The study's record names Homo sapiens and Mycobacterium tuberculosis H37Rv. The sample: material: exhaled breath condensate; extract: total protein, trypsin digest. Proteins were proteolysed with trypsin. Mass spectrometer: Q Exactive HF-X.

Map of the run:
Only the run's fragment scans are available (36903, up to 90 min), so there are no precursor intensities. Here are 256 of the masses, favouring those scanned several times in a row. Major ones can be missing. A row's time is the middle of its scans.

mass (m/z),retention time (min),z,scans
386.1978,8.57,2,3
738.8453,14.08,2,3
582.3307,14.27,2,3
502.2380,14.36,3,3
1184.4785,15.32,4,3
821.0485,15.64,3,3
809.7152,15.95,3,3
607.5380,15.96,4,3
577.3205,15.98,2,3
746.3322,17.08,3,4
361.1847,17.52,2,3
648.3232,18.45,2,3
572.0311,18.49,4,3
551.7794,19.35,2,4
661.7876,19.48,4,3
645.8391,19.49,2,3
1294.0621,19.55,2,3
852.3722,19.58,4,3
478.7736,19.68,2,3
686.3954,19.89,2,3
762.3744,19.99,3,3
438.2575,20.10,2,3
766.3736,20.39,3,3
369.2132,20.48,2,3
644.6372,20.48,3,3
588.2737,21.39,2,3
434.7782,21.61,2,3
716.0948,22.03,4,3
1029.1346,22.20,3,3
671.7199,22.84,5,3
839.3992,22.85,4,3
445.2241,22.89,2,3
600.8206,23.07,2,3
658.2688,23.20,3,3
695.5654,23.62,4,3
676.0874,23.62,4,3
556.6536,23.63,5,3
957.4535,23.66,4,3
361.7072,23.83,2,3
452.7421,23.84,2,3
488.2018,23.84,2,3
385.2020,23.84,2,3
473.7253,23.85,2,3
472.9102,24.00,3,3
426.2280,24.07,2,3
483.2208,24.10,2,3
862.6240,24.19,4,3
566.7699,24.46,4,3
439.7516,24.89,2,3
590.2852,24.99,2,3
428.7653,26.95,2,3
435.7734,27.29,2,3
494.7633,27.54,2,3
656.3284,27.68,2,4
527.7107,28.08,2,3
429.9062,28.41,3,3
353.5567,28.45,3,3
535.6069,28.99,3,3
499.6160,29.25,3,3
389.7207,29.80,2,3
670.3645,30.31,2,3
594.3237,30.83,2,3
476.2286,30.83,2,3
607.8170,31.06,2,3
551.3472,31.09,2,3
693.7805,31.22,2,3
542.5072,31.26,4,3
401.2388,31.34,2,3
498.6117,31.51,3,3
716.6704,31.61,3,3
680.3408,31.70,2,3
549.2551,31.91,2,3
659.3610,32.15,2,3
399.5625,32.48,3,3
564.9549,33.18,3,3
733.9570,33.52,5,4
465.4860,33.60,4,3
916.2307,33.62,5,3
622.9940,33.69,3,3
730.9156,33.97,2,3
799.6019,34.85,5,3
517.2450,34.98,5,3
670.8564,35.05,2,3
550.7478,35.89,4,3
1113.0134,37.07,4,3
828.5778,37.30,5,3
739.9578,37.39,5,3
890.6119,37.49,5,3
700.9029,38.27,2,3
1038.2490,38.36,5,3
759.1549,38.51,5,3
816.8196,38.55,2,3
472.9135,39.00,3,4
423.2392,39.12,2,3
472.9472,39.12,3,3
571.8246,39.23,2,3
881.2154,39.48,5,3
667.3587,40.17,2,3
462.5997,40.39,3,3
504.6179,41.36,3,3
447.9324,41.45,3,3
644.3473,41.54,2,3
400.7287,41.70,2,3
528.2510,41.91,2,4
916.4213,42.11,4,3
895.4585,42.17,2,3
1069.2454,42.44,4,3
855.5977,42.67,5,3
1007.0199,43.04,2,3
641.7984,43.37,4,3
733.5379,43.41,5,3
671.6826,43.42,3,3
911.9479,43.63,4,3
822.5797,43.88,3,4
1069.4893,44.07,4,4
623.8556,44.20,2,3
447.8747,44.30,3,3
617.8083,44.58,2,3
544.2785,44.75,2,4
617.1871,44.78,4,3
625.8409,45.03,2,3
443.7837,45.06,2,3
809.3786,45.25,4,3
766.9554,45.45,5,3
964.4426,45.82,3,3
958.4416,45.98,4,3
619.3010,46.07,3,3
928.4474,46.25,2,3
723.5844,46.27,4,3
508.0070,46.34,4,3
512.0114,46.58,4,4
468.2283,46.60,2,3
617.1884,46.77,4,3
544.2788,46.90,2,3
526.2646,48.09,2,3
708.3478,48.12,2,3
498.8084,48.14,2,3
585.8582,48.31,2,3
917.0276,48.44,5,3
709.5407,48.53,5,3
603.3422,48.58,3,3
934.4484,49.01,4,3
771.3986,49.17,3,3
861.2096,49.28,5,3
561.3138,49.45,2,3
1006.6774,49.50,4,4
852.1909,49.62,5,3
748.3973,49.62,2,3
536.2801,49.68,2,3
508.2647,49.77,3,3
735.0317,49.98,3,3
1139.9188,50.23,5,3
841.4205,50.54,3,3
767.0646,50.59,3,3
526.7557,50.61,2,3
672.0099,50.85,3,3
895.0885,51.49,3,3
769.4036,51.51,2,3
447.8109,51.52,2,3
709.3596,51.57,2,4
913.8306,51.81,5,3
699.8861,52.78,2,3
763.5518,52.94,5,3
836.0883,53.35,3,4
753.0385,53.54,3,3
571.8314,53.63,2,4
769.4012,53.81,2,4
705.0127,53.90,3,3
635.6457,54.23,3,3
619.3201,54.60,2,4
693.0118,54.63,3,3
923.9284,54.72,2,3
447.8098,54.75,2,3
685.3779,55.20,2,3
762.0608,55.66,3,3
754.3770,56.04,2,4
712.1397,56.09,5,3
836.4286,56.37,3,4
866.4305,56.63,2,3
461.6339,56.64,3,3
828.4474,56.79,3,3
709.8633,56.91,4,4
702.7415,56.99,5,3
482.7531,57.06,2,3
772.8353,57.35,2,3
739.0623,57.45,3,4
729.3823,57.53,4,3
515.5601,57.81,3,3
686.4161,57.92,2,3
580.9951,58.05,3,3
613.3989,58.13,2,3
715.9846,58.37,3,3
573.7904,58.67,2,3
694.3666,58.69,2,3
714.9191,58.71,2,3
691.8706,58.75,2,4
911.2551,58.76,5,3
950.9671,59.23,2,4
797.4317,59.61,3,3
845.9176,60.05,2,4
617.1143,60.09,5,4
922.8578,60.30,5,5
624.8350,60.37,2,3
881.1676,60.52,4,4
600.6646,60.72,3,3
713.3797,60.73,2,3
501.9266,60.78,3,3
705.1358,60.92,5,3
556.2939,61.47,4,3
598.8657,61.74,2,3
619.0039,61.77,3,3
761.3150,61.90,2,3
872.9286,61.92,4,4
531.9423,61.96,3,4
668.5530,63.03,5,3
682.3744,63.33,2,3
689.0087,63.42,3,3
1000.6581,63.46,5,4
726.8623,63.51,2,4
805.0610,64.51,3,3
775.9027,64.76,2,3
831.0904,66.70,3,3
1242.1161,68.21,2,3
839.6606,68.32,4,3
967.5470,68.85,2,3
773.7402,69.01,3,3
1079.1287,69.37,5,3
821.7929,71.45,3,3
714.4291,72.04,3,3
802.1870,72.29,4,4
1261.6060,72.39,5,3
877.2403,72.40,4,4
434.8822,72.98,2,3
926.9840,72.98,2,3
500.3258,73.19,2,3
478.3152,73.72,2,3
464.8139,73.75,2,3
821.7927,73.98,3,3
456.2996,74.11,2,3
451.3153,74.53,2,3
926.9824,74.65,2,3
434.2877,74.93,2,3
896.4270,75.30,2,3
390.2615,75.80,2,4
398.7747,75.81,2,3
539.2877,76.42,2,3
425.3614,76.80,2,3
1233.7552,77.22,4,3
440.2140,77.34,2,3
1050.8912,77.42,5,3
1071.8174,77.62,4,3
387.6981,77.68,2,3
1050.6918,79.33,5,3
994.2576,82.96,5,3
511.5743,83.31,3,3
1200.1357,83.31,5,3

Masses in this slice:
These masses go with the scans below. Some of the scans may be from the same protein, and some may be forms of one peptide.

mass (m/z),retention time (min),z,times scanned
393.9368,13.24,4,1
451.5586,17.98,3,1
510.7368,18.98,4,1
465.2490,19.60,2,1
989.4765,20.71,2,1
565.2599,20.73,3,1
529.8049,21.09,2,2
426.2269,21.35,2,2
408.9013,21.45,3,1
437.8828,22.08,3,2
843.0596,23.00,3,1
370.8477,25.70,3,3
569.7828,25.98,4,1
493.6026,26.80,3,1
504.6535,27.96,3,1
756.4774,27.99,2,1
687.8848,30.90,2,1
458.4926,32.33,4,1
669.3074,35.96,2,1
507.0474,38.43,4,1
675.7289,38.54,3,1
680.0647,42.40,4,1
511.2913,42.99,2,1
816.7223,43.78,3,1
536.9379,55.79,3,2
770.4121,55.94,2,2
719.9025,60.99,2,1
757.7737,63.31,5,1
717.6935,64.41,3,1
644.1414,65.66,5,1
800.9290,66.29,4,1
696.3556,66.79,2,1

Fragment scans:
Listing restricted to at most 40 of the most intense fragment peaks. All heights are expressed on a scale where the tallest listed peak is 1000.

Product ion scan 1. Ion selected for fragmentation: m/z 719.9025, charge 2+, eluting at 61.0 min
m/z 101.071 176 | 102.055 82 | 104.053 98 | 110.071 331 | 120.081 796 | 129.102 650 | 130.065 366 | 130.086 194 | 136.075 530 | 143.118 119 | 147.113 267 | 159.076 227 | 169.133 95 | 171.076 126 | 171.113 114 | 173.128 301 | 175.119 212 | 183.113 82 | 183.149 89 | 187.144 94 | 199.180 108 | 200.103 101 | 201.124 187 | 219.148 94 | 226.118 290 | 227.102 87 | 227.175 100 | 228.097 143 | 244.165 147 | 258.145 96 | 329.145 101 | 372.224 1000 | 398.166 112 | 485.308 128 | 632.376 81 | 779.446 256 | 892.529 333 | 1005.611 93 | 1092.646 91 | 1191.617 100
Candidate: TGSTSIIFFLPQK 99%
Peak annotations: y1 147.113, y3 372.224, y4 485.308, y5 632.376, y6 779.446, y7 892.529, y8 1005.611, y9 1092.646, b2 159.076, y1-H2O 129.102, y1-NH3 130.086, y2-NH3 258.145, b3-H2O 228.097, b4-H2O 329.145, int. SI-CO 173.128, int. SI-H2O 183.113, int. II-CO 199.180, int. SI 201.124, int. PQ 226.118, int. II 227.175, Q immonium 101.071, F immonium 120.081

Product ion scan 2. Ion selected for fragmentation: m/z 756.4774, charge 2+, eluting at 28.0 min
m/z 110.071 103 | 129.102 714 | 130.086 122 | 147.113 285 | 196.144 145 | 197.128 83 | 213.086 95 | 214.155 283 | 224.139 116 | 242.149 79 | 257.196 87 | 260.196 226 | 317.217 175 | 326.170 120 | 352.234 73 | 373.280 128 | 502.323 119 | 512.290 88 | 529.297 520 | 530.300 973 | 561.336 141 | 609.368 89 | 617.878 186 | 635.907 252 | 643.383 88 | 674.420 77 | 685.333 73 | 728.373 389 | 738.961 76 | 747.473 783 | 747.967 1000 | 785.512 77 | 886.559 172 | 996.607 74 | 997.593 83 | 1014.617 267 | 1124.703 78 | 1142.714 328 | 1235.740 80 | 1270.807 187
Candidate: QIKKQTALVELLK 99%
Peak annotations: y1 147.113, y2 260.196, y3 373.280, y4 502.323, y7 785.512, y8 886.559, y9 1014.617, y10 1142.714, y11 1270.807, y11++ 635.907, b2 242.149, y1-H2O 129.102, y1-NH3 130.086, y9-H2O 996.607, y9-NH3 997.593, y10-H2O 1124.703, b2-H2O 224.139, b3-H2O 352.234, b5-NH3 609.368, b10-H2O++ 561.336, b11-NH3 1235.740, b11-H2O++ 617.878, b12-H2O++ 674.420, a2 214.155, prec-H2O++ 747.473, prec-NH3++ 747.967, int. KK 257.196

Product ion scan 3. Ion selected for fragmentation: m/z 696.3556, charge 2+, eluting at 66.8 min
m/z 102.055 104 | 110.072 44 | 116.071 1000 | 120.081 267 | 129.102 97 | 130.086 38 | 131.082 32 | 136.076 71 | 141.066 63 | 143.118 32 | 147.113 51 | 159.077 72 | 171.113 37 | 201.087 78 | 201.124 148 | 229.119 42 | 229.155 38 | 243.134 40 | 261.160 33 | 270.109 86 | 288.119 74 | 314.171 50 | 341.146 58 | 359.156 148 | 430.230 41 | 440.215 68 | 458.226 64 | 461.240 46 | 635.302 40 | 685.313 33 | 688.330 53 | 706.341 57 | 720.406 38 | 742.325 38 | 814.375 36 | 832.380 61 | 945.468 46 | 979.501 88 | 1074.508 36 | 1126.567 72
Candidate: GTEAVGSTFLEAIP 90%
Peak annotations: y1 116.071, y2 229.155, b2 159.077, b3 288.119, b4 359.156, b5 458.226, b2-H2O 141.066, b3-H2O 270.109, b4-H2O 341.146, b5-H2O 440.215, b8-H2O 685.313, b9-H2O 832.380, b10-H2O 945.468, b11-H2O 1074.508, a2 131.082, a5 430.230, int. AV-CO 143.118, int. AV 171.113, int. EA 201.087, int. LE 243.134, int. FL 261.160, int. LEA 314.171, int. FLEA 461.240, E immonium 102.055, F immonium 120.081

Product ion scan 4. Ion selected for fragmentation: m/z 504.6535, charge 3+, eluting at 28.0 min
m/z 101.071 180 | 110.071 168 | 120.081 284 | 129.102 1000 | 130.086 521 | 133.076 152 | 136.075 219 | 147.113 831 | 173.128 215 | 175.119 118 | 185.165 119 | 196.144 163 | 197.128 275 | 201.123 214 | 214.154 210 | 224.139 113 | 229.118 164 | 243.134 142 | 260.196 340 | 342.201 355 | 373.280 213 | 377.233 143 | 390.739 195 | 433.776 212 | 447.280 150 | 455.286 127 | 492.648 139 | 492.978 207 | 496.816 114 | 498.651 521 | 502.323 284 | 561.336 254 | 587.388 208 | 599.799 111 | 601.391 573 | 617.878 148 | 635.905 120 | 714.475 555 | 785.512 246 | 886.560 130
Same neutral mass as scan 2, at another charge and at about the same time. The peaks in common include scan 2's y1, y2, y3, y4, y7, y8 and y11++.
Candidate: QIKKQTALVELLK 99%
Peak annotations: y1 147.113, y2 260.196, y3 373.280, y4 502.323, y5 601.391, y6 714.475, y7 785.512, y8 886.560, y11++ 635.905, y1-H2O 129.102, y1-NH3 130.086, b2-H2O 224.139, b7-H2O++ 390.739, b8-H2O++ 447.280, b9-H2O++ 496.816, b10-H2O++ 561.336, b11-H2O++ 617.878, a1 101.071, a2 214.154, prec-H2O+++ 498.651, int. VE-CO 201.123, int. VE 229.118, int. EL 243.134, int. LVE 342.201, int. LVEL 455.286

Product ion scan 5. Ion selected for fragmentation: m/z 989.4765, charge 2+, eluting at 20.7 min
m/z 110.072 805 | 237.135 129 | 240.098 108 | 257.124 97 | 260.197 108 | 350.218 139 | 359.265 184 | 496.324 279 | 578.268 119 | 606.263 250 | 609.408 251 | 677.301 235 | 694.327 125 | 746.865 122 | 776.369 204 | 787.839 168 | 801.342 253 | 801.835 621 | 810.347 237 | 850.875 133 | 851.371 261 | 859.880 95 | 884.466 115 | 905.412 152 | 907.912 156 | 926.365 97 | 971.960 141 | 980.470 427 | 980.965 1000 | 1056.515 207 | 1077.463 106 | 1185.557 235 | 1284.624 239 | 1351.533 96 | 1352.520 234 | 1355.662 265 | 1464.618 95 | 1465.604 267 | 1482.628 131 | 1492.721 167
Candidate: QQTQHAVEGDC(cam)DIHVLK 99%
Peak annotations: y2 260.197, y3 359.265, y4 496.324, y5 609.408, y7 884.466, y9 1056.515, y10 1185.557, y11 1284.624, y12 1355.662, y13 1492.721, y13++ 746.865, b2 257.124, b6 694.327, b13 1482.628, b14++ 810.347, b15++ 859.880, b2-NH3 240.098, b5-NH3 606.263, b6-NH3 677.301, b7-NH3 776.369, b8-NH3 905.412, b10-NH3 1077.463, b12-H2O 1351.533, b12-NH3 1352.520, b13-H2O 1464.618, b13-NH3 1465.604, b14-H2O++ 801.342, b14-NH3++ 801.835, b15-H2O++ 850.875, b15-NH3++ 851.371, b16-NH3++ 907.912, prec-H2O++ 980.470, prec-NH3++ 980.965, int. HV 237.135, int. IHV 350.218, H immonium 110.072

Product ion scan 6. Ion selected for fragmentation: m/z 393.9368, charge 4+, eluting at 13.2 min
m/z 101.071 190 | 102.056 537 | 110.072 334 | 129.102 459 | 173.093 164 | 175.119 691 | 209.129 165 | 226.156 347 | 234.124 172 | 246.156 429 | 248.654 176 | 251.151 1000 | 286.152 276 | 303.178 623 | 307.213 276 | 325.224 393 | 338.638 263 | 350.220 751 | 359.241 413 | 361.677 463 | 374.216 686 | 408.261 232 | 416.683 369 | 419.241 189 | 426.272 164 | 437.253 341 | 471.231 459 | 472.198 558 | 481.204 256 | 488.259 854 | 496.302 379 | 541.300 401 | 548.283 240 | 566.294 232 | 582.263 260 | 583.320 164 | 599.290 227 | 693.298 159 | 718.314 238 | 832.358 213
Candidate: KPVTDAENC(cys)HLAR 90%
Peak annotations: y1 175.119, y2 246.156, y3 359.241, y4 496.302, y4++ 248.654, y5 718.314, y6 832.358, y6++ 416.683, y7++ 481.204, b2 226.156, b3 325.224, b4 426.272, b5 541.300, y7-H2O++ 472.198, b2-NH3 209.129, b3-H2O 307.213, b4-H2O 408.261, int. HL 251.151, E immonium 102.056, H immonium 110.072

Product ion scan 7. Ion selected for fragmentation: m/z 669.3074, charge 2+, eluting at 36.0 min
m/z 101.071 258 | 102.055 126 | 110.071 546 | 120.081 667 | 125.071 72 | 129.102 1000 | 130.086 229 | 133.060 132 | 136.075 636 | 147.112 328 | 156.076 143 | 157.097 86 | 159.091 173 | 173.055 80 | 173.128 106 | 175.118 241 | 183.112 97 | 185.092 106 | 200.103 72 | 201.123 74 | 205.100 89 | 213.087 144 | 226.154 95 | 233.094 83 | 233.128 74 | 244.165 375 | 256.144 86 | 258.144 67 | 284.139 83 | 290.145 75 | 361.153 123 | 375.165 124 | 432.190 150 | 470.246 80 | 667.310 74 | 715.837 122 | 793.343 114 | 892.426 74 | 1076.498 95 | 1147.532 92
Candidate: TMQALPYNTQGN 75%
Peak annotations: y1 133.060, y7 793.343, b2 233.094, b3 361.153, b4 432.190, y2-NH3 173.055, a2 205.100, Q immonium 101.071, Y immonium 136.075

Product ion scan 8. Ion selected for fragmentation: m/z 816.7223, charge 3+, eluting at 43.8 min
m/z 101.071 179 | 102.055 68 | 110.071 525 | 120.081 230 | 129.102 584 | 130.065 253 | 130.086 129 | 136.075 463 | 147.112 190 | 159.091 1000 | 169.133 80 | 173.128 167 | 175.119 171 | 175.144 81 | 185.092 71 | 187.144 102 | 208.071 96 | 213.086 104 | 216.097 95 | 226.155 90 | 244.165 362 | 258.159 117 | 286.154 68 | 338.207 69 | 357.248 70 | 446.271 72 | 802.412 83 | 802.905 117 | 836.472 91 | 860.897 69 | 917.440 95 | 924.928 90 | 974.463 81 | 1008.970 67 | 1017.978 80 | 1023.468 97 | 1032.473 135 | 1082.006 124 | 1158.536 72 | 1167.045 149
Candidate: not identified

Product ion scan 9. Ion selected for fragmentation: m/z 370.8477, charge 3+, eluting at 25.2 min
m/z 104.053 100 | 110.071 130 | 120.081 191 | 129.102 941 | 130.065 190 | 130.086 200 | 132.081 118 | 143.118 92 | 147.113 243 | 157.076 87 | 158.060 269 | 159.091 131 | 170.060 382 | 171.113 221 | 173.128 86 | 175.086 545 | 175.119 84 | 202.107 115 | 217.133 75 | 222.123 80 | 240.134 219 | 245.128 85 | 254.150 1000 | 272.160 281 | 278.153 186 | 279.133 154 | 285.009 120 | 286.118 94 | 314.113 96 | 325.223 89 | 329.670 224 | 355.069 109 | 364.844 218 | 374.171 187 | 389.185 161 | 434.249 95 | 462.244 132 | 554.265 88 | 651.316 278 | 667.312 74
Candidate: WEKP(ox)FEMK 30% / W(ox)EKPFEMK 30%
The site of the modification is ambiguous.
Peak annotations (top candidate): y1 147.113, y2 278.153, y4 554.265, y5 667.312, y1-H2O 129.102, y1-NH3 130.086, y3-H2O 389.185, prec-H2O+++ 364.844, M immonium 104.053, F immonium 120.081, W immonium 159.091

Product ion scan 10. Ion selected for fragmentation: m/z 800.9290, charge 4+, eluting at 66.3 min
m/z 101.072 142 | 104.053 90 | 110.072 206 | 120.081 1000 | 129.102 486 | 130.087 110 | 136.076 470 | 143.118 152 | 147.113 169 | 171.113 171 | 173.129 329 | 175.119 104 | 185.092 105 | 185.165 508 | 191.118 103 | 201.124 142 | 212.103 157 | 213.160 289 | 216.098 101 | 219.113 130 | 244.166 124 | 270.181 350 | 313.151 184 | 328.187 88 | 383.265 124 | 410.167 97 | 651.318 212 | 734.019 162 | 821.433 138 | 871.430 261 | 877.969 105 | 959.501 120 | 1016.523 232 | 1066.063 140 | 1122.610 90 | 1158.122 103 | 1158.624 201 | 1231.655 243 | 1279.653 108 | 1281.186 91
Candidate: VLDPNTVFALVNYISFKGKWEKPFEMK 99%
Peak annotations: y1 147.113, y5 651.318, y10 1279.653, y13++ 821.433, y14++ 877.969, y15++ 959.501, y16++ 1016.523, y17++ 1066.063, y19++ 1158.122, y20++ 1231.655, y21++ 1281.186, b2 213.160, b3 328.187, y1-H2O 129.102, y1-NH3 130.087, a2 185.165, int. TV-CO 173.129, int. FA-CO 191.118, int. TV 201.124, int. PN 212.103, int. NT 216.098, int. FA 219.113, int. PNT 313.151, M immonium 104.053, F immonium 120.081, Y immonium 136.076, y19++ 13C 1158.624

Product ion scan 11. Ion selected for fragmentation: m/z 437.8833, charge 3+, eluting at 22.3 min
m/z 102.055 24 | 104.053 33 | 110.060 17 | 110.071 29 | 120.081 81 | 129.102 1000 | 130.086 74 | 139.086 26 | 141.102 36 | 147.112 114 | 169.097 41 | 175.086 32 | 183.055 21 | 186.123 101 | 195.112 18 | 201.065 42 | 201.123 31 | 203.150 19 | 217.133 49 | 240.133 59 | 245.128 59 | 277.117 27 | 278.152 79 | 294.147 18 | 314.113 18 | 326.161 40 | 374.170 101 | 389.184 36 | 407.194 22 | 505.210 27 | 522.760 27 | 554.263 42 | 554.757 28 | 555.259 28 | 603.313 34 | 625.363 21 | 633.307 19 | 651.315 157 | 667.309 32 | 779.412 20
Candidate: GKW(diox)EKPFEMK 85%
Peak annotations: y1 147.112, y2 278.152, y3 407.194, y4 554.263, y5 651.315, y5++ 326.161, y6 779.412, b2 186.123, y1-H2O 129.102, y1-NH3 130.086, y3-H2O 389.184, y5-H2O 633.307, y8-H2O++ 554.757, b2-NH3 169.097, int. PFE 374.170, int. PFEM 505.210, E immonium 102.055, M immonium 104.053, F immonium 120.081, y8-H2O++ 13C 555.259

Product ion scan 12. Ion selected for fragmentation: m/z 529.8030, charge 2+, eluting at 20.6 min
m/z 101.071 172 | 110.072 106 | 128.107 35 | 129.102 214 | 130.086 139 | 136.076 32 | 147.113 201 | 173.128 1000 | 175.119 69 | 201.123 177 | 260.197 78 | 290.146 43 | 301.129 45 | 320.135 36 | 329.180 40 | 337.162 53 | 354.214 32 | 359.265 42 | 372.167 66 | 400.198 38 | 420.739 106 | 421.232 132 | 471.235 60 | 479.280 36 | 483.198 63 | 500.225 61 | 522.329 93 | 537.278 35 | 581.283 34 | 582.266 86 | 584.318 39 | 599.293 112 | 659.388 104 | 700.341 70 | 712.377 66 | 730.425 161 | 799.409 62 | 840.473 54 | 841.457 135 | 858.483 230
Candidate: TVQAHYVLK 99%
Peak annotations: y1 147.113, y2 260.197, y3 359.265, y4 522.329, y5 659.388, y6 730.425, y7 858.483, y8++ 479.280, b2 201.123, b3 329.180, b5 537.278, b6 700.341, b7 799.409, y1-H2O 129.102, y1-NH3 130.086, y7-NH3 841.457, y7-NH3++ 421.232, a2 173.128, int. HY 301.129, int. QAH 337.162, int. AHY 372.167, int. HYV 400.198, int. AHYV 471.235, int. QAHY 500.225, Q immonium 101.071, H immonium 110.072, Y immonium 136.076

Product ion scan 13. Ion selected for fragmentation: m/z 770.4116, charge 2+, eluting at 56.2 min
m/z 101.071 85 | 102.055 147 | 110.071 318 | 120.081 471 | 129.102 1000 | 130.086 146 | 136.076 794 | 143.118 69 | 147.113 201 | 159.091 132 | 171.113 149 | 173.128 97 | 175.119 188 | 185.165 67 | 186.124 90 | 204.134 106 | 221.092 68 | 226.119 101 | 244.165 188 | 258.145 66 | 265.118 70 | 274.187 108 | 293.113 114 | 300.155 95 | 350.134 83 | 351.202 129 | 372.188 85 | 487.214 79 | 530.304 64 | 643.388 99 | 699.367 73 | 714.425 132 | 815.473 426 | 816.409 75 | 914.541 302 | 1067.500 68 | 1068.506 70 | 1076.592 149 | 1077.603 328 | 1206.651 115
Candidate: LGYEYVTALQNLR 99%
Peak annotations: y1 175.119, y4 530.304, y5 643.388, y6 714.425, y7 815.473, y8 914.541, y9 1077.603, y10 1206.651, b2 171.113, a2 143.118, int. GYE 350.134, Q immonium 101.071, E immonium 102.055, Y immonium 136.076

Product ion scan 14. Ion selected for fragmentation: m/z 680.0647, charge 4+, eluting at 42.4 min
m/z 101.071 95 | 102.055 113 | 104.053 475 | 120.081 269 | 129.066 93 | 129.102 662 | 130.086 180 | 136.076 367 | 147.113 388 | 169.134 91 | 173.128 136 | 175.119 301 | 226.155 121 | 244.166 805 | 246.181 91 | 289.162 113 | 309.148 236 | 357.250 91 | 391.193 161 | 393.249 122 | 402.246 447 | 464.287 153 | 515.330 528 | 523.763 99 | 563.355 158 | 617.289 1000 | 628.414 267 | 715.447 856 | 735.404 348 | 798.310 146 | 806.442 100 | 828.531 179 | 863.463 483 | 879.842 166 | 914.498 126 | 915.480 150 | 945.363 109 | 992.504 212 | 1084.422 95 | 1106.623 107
Candidate: CCTKPESERM(ox)PCTEDYLSLILNR 75% / CCTKP(ox)ESERMPCTEDYLSLILNR 5% / CCTKPESERMP(ox)CTEDYLSLILNR 5%
The site of the modification is ambiguous.
Peak annotations (top candidate): y1 175.119, y2 289.162, y3 402.246, y4 515.330, y5 628.414, y6 715.447, y7 828.531, y9 1106.623, b16++ 945.363, E immonium 102.055, M immonium 104.053, Y immonium 136.076

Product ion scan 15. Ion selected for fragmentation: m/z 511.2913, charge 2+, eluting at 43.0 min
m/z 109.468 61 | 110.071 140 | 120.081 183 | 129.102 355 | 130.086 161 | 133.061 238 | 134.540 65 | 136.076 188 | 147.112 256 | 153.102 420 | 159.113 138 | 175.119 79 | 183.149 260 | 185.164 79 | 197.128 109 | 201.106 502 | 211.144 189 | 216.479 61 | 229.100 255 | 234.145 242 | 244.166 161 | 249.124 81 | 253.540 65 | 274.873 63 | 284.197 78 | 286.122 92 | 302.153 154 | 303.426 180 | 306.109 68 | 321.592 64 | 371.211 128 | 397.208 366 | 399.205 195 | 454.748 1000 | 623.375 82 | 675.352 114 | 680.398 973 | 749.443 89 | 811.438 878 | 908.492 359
Candidate: IPMGLLYSK 99%
Peak annotations: y1 147.112, y2 234.145, y3 397.208, y5 623.375, y6 680.398, y7 811.438, y8 908.492, y8++ 454.748, b2 211.144, b4 399.205, y1-H2O 129.102, y1-NH3 130.086, a2 183.149, a4 371.211, int. PM-CO 201.106, int. PM 229.100, int. GLL 284.197, int. PMG 286.122, int. MGL 302.153, int. PMGLLY 675.352, Y immonium 136.076

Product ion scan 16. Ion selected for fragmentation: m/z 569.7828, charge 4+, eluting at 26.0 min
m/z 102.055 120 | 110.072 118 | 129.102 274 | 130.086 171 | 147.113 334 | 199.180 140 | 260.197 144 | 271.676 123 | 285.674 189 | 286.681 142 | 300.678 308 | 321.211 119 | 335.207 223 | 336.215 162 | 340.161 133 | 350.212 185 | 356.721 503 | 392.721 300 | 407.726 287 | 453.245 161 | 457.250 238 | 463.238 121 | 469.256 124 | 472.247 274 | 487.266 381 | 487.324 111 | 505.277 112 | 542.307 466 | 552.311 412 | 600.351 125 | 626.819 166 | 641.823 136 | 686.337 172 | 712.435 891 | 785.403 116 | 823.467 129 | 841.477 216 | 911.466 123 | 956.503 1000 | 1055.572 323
Candidate: RHTFSGVASVESSSGEAFHVGK 60%
Peak annotations: y1 147.113, b6 686.337, b7 785.403, b9++ 472.247, y1-H2O 129.102, y1-NH3 130.086, b9-H2O++ 463.238, E immonium 102.055, H immonium 110.072

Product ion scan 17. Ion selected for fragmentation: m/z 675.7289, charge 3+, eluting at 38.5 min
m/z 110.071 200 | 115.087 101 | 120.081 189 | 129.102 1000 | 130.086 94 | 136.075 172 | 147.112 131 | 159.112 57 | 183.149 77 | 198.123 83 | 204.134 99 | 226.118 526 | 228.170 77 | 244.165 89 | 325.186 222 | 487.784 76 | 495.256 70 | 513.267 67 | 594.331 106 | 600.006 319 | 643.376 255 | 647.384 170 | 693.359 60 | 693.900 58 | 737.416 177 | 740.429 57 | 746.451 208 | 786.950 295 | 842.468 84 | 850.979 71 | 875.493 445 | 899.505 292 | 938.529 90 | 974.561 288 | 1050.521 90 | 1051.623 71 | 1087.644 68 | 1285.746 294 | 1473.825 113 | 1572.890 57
Candidate: KVPQVSTPTLVEVSRSLGK 99%
Peak annotations: y1 147.112, y2 204.134, y3++ 159.112, y6 647.384, y7 746.451, y8 875.493, y9 974.561, y9++ 487.784, y10 1087.644, y12 1285.746, y12++ 643.376, y13++ 693.900, y14 1473.825, y14++ 737.416, y15 1572.890, y15++ 786.950, y16++ 850.979, y17++ 899.505, y17+++ 600.006, b2 228.170, b7 740.429, b9 938.529, y1-H2O 129.102, y1-NH3 130.086, y16-NH3++ 842.468, int. PQ-CO 198.123, int. PQ 226.118, int. VPQ 325.186, int. PQVST 513.267

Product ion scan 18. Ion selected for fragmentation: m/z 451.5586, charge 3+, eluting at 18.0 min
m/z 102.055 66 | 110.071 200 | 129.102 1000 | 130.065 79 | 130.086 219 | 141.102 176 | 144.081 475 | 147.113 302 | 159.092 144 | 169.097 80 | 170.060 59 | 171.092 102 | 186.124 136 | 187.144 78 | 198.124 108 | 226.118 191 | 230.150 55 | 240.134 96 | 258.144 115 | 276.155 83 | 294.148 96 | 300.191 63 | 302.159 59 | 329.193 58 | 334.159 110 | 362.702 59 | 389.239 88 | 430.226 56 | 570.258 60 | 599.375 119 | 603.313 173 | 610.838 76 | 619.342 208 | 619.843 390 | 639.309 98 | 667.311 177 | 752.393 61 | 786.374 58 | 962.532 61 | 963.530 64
Candidate: GKWEK(cam)PFEM(ox)K 55% / GKWE(cam)KPFEM(ox)K 15%
The site of the modification is ambiguous.
Peak annotations (top candidate): y1 147.113, y2 294.148, y4 570.258, y5 667.311, y5++ 334.159, b2 186.124, y1-H2O 129.102, y1-NH3 130.086, y2-CH4SO 230.150, y5-CH4SO 603.313, y5-CH4SO++ 302.159, b2-NH3 169.097, prec-CH4SO+++ 430.226, E immonium 102.055, W immonium 159.092

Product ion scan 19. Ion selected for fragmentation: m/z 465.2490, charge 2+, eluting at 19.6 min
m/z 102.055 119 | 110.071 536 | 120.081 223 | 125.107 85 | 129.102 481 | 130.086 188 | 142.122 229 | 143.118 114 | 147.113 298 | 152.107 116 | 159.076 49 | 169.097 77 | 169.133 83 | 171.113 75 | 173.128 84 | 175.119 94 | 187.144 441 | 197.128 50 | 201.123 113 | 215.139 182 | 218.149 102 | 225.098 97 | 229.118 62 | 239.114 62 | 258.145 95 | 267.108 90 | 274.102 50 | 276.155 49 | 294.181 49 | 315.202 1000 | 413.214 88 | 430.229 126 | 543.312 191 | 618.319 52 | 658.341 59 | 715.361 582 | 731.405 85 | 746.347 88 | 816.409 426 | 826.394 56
Candidate: LTGDIDPAK 99%
Protein: Lipoprotein LpqN (lpqN, O53780, Mycobacterium tuberculosis)
Peak annotations: y1 147.113, y2 218.149, y3 315.202, y4 430.229, y5 543.312, y6 658.341, y7 715.361, y8 816.409, b2 215.139, y1-H2O 129.102, y1-NH3 130.086, y2-NH3 201.123, b2-H2O 197.128, a2 187.144, int. TG 159.076, int. PA 169.097, int. DI 229.118, int. TGD 274.102

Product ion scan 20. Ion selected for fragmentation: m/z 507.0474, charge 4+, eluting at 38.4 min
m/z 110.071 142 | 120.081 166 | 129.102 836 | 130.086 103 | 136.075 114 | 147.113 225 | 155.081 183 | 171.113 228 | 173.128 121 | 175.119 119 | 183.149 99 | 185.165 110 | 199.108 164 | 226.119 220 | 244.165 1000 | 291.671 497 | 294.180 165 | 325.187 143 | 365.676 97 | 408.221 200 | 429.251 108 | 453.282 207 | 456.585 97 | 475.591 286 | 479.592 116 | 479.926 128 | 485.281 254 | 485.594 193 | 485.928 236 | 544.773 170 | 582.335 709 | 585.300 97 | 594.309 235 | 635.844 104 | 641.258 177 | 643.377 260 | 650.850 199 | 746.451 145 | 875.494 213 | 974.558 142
Same neutral mass as scan 17, in a different charge state and at about the same time. Shared peaks include scan 17's y1, y7, y8, y9 and y12++.
Candidate: KVPQVSTPTLVEVSRSLGK 90%
Peak annotations: y1 147.113, y7 746.451, y8 875.494, y9 974.558, y12++ 643.377, y12+++ 429.251, b4 453.282, y1-H2O 129.102, y1-NH3 130.086

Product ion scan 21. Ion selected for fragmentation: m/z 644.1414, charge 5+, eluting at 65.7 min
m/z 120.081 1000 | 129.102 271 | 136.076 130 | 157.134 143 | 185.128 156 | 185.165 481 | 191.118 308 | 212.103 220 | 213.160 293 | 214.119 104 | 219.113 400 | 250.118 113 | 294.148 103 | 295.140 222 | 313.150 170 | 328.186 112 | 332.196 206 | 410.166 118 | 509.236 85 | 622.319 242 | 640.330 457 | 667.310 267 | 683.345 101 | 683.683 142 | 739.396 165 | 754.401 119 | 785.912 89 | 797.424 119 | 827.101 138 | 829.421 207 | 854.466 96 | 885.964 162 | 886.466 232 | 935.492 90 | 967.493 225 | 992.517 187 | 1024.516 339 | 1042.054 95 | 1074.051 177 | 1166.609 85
Against scan 10, the neutral mass is about 15.98 Da heavier. Shared peaks include that scan's b2 and b3. Shifted by that mass, divided by the ion's charge: scan 10's y5 to 667.310, y13++ to 829.421, y14++ to 885.964, y15++ to 967.493, y16++ to 1024.516.
Candidate: VLDPNTVFALVNYISFKGKWEKPFEM(ox)K 99%
Peak annotations: y2 294.148, y5 667.310, y12++ 785.912, y13++ 829.421, y14++ 885.964, y15++ 967.493, y16++ 1024.516, y16+++ 683.345, y17++ 1074.051, b2 213.160, b3 328.186, b6 640.330, b7 739.396, b8 886.466, y1-H2O 129.102, y13-CH4SO++ 797.424, y15-CH4SO++ 935.492, y16-CH4SO++ 992.517, y17-CH4SO++ 1042.054, b6-H2O 622.319, a2 185.165, int. AL-CO 157.134, int. AL 185.128, int. FA-CO 191.118, int. PN 212.103, int. VN 214.119, int. FA 219.113, int. PNT-H2O 295.140, int. PNT 313.150, int. FAL 332.196, F immonium 120.081, Y immonium 136.076, y16+++ 13C 683.683

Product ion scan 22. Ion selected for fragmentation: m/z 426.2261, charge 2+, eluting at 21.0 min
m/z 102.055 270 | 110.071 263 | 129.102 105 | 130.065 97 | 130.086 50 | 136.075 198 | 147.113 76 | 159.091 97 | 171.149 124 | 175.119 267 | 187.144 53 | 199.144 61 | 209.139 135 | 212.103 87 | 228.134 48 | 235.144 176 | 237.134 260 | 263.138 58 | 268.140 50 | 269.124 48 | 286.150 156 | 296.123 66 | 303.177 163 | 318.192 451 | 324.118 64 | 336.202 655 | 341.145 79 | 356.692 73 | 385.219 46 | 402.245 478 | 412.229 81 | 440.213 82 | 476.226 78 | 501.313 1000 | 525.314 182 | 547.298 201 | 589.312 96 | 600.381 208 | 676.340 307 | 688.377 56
Candidate: VYLGPM(ox)R 35%
Peak annotations: y1 175.119, y4 476.226, y5 589.312, b2 263.138, y4-CH4SO 412.229, y5-CH4SO 525.314, y6-CH4SO 688.377, a2 235.144, Y immonium 136.075

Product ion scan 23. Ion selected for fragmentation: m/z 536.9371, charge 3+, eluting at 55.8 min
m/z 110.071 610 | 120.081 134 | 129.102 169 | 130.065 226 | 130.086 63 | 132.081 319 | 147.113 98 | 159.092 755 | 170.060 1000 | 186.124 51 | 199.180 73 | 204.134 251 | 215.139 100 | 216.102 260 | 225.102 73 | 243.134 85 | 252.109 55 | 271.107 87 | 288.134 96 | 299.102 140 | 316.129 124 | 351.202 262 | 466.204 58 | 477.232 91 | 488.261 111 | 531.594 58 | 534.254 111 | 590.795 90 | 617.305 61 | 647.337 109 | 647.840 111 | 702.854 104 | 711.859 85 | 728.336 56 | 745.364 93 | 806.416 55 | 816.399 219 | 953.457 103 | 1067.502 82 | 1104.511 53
Candidate: WELLNHAQEHFGK 99%
Peak annotations: y1 147.113, y2 204.134, y3 351.202, y4 488.261, y5 617.305, y6 745.364, y7 816.399, y8 953.457, y8++ 477.232, y9 1067.502, y9++ 534.254, y10++ 590.795, y11++ 647.337, y12++ 711.859, b2 316.129, y1-H2O 129.102, y1-NH3 130.086, y2-H2O 186.124, y6-NH3 728.336, y12-H2O++ 702.854, b9-NH3 1104.511, a2 288.134, int. EL-CO 215.139, int. EL 243.134, int. NH 252.109, int. HAQE 466.204, H immonium 110.071, F immonium 120.081, W immonium 159.092, y11++ 13C 647.840

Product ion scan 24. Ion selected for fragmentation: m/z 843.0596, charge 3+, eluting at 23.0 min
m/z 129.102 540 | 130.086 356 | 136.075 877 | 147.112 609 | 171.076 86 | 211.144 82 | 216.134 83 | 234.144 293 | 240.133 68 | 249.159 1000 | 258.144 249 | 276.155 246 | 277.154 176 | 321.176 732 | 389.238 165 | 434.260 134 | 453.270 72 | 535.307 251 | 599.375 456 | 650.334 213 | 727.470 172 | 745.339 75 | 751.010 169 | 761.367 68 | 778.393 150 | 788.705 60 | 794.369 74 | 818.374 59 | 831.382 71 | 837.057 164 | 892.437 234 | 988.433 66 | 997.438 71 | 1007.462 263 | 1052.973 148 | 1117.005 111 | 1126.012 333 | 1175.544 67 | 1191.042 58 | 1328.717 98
Candidate: none found

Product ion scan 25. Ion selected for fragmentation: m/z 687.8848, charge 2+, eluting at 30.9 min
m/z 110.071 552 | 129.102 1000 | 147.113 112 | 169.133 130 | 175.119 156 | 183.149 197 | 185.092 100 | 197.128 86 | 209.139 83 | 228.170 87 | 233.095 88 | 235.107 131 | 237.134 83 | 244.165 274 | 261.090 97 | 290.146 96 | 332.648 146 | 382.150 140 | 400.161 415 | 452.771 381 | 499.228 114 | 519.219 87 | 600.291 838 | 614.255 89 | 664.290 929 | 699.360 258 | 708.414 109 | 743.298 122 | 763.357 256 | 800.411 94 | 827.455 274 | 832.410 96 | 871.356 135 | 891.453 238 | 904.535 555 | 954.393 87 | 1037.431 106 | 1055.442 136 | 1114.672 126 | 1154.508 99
Candidate: EMPLPVTHPVVR 45%
Peak annotations: y1 175.119, y6 708.414, y8 904.535, y8++ 452.771, y10 1114.672, b2 261.090, a2 233.095, H immonium 110.071

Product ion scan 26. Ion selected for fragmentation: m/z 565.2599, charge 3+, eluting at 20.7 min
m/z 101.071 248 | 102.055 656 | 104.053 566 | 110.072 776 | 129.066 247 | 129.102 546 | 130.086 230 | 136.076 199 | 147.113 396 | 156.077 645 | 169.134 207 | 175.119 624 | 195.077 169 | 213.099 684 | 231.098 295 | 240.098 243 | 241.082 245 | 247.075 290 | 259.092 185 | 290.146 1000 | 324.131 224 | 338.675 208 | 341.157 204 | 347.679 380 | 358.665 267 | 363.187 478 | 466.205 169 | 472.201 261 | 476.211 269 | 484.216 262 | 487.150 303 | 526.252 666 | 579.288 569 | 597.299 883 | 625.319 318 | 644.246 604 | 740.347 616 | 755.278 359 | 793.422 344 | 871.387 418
Candidate: SGTHTLPVEQGDMQGH 99%
Peak annotations: y1 156.077, y2 213.099, y3 341.157, y4 472.201, y6 644.246, b5 484.216, b6 597.299, b7++ 347.679, b8 793.422, y3-NH3 324.131, y7-NH3 755.278, b5-H2O 466.205, b6-H2O 579.288, b6-H2O++ 290.146, b7-H2O++ 338.675, int. DM 247.075, Q immonium 101.071, E immonium 102.055, M immonium 104.053, H immonium 110.072

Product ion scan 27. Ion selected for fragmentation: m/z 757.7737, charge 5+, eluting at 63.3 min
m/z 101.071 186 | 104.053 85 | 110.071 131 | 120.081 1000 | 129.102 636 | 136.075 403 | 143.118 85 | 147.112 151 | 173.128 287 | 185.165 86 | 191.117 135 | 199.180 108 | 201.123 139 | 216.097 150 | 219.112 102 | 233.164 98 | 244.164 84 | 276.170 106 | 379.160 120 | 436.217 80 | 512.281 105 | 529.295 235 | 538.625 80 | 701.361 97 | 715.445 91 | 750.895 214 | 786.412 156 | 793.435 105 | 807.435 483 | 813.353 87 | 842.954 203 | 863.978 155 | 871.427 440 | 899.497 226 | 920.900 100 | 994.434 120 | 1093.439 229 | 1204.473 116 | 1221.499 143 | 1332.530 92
Candidate: FKDLGEEHFKGLVLIAFSQYLQQC(cys)PFDEHVK 40%
Peak annotations: y1 147.112, y4 512.281, y7 871.427, y7++ 436.217, y8 1093.439, y9 1221.499, y12++ 813.353, y14++ 920.900, y15++ 994.434, b2 276.170, b12++ 701.361, b13++ 750.895, b14++ 807.435, b14+++ 538.625, b15++ 863.978, b16++ 899.497, y1-H2O 129.102, y9-NH3 1204.473, y10-NH3 1332.530, int. AF-CO 191.117, int. SQ 216.097, int. AF 219.112, int. SQY 379.160, Q immonium 101.071, H immonium 110.071, F immonium 120.081, Y immonium 136.075

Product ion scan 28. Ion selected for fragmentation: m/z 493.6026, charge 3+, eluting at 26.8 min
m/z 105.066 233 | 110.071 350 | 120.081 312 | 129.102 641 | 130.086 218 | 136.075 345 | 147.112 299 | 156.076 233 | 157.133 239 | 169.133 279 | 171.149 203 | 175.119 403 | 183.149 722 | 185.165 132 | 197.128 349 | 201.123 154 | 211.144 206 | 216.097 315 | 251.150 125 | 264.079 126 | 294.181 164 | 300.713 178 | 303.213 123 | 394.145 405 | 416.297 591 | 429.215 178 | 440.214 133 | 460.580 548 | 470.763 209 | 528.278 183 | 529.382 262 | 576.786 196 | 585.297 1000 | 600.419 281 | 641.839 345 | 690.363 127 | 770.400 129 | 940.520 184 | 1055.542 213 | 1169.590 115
Candidate: VPINDGN(-nh3)GEAILKR 70%
Peak annotations: y1 175.119, y2 303.213, y3 416.297, y4 529.382, y5 600.419, y5++ 300.713, y9 940.520, y9++ 470.763, y10 1055.542, y10++ 528.278, y11 1169.590, y11++ 585.297, y12++ 641.839, y13++ 690.363, y13+++ 460.580, b2 197.128, y11-NH3++ 576.786, a2 169.133, int. PI-CO 183.149, int. PI 211.144, int. PIND 440.214

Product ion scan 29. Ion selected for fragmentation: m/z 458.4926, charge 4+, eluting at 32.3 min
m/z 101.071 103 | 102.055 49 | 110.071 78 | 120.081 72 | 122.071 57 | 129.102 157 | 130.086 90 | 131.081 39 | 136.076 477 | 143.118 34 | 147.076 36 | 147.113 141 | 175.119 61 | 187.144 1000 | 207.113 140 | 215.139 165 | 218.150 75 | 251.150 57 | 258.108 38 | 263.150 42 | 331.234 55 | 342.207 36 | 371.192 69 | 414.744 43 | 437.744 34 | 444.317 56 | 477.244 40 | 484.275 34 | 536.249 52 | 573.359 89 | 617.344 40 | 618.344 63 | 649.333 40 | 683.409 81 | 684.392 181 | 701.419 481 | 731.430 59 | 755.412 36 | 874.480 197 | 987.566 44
Candidate: YASSANLHLPKLSISET 70%
Peak annotations: y5 536.249, y6 649.333, y8 874.480, y8++ 437.744, y9 987.566, y14++ 755.412, y1-H2O 102.055, a2 207.113, H immonium 110.071, Y immonium 136.076

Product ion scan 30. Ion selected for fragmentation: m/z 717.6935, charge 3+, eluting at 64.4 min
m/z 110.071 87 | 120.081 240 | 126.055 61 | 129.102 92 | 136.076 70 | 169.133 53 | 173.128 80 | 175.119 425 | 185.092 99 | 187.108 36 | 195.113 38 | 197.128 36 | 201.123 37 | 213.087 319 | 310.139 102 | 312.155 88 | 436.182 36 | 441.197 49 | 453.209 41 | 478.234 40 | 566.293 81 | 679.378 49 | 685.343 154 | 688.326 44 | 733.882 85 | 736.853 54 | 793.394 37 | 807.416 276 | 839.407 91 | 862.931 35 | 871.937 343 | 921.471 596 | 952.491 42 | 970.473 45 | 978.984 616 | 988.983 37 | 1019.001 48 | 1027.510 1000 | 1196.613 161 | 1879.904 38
Candidate: PPDVEFNRPFLC(cam)ILYDR 99%
Peak annotations: y1 175.119, y3 453.209, y4 566.293, y5 679.378, y6 839.407, y7 952.491, y9 1196.613, y11++ 733.882, y12++ 807.416, y13++ 871.937, y14++ 921.471, y15++ 978.984, y16++ 1027.510, y16+++ 685.343, b2 195.113, b3 310.139, b8++ 478.234, b12++ 736.853, b13++ 793.394, b16++ 988.983, y3-NH3 436.182, y13-H2O++ 862.931, y15-NH3++ 970.473, y16-NH3++ 1019.001, int. PD-CO 185.092, int. PD 213.087, int. PDV 312.155, int. PDVE 441.197, F immonium 120.081, Y immonium 136.076

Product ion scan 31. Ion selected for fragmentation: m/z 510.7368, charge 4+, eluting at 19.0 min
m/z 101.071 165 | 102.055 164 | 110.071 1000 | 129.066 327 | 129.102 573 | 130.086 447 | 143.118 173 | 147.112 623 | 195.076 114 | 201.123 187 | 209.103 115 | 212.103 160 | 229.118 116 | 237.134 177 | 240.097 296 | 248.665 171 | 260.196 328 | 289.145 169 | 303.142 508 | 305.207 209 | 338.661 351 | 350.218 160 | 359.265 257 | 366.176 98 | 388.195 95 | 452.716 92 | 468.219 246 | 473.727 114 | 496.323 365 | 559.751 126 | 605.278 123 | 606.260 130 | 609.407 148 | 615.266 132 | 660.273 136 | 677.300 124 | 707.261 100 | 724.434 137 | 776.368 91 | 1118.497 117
Compared with scan 5, this peptide measures about 61.98 Da heavier. The peaks in common include scan 5's y2, y3, y4 and y5. Moved by the same mass: scan 5's y9 to 1118.497.
Candidate: QQTQHAVEGDC(cys)DIHVLK 90%
Peak annotations: y1 147.112, y2 260.196, y3 359.265, y4 496.323, y4++ 248.665, y5 609.407, y5++ 305.207, y6 724.434, y7++ 473.727, y9 1118.497, y9++ 559.751, y1-H2O 129.102, y1-NH3 130.086, y10-H2O++ 615.266, b2-NH3 240.097, b4-H2O 468.219, b5-H2O 605.278, b5-NH3 606.260, b5-H2O++ 303.142, b6-NH3 677.300, b6-H2O++ 338.661, b7-NH3 776.368, b7-H2O++ 388.195, b8-H2O++ 452.716, b12-H2O++ 707.261, a1 101.071, int. VE-CO 201.123, int. HA 209.103, int. VE 229.118, int. HV 237.134, int. IHV 350.218, int. DIH 366.176, E immonium 102.055, H immonium 110.071

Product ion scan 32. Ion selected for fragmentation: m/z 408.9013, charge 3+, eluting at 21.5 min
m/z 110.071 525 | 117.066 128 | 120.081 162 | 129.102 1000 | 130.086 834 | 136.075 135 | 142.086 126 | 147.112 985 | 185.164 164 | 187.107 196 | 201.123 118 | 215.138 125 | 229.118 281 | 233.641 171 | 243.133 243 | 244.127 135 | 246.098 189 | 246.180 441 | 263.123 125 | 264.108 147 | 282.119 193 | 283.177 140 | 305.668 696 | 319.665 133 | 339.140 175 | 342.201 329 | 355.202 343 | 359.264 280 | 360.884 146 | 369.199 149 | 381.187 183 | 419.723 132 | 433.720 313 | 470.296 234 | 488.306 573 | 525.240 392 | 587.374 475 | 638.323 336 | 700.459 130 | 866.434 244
Candidate: GSHGK(cm)IVELVK 75%
Peak annotations: y1 147.112, y2 246.180, y3 359.264, y4 488.306, y5 587.374, y6 700.459, y9+++ 360.884, b3 282.119, b4 339.140, b5 525.240, b5++ 263.123, b6 638.323, b6++ 319.665, b7++ 369.199, b8 866.434, b8++ 433.720, y1-H2O 129.102, y1-NH3 130.086, y4-H2O 470.296, b3-H2O 264.108, a2 117.066, int. VE-CO 201.123, int. EL-CO 215.138, int. VE 229.118, int. EL 243.133, int. GK(cm) 244.127, int. IVE 342.201, int. HGK(cm) 381.187, H immonium 110.071

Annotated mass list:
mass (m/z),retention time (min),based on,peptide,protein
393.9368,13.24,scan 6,KPVTDAENC(cys)HLAR,-
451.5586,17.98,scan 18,GKWEK(cam)PFEM(ox)K (uncertain),-
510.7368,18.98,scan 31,QQTQHAVEGDC(cys)DIHVLK,-
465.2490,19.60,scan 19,LTGDIDPAK,lpqN
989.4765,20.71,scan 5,QQTQHAVEGDC(cam)DIHVLK,-
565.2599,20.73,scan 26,SGTHTLPVEQGDMQGH,-
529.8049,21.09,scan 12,TVQAHYVLK,-
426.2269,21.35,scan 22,VYLGPM(ox)R (only a guess),-
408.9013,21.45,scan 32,GSHGK(cm)IVELVK (uncertain),-
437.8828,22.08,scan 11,GKW(diox)EKPFEMK,-
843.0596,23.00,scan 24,unlabelled,-
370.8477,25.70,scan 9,WEKP(ox)FEMK (only a guess),-
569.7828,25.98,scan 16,RHTFSGVASVESSSGEAFHVGK (uncertain),-
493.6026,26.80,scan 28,VPINDGN(-nh3)GEAILKR (uncertain),-
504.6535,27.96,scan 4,QIKKQTALVELLK,-
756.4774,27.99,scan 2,QIKKQTALVELLK,-
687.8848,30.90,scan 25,EMPLPVTHPVVR (only a guess),-
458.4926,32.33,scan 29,YASSANLHLPKLSISET (uncertain),-
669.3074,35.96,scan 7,TMQALPYNTQGN (uncertain),-
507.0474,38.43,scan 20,KVPQVSTPTLVEVSRSLGK,-
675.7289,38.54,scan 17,KVPQVSTPTLVEVSRSLGK,-
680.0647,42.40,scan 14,CCTKPESERM(ox)PCTEDYLSLILNR (site uncertain),-
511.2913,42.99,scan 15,IPMGLLYSK,-
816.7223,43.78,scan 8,unlabelled,-
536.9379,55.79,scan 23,WELLNHAQEHFGK,-
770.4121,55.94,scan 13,LGYEYVTALQNLR,-
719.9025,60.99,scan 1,TGSTSIIFFLPQK,-
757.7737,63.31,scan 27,FKDLGEEHFKGLVLIAFSQYLQQC(cys)PFDEHVK (only a guess),-
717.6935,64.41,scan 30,PPDVEFNRPFLC(cam)ILYDR,-
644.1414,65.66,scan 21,VLDPNTVFALVNYISFKGKWEKPFEM(ox)K,-
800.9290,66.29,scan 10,VLDPNTVFALVNYISFKGKWEKPFEMK,-
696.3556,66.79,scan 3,GTEAVGSTFLEAIP,-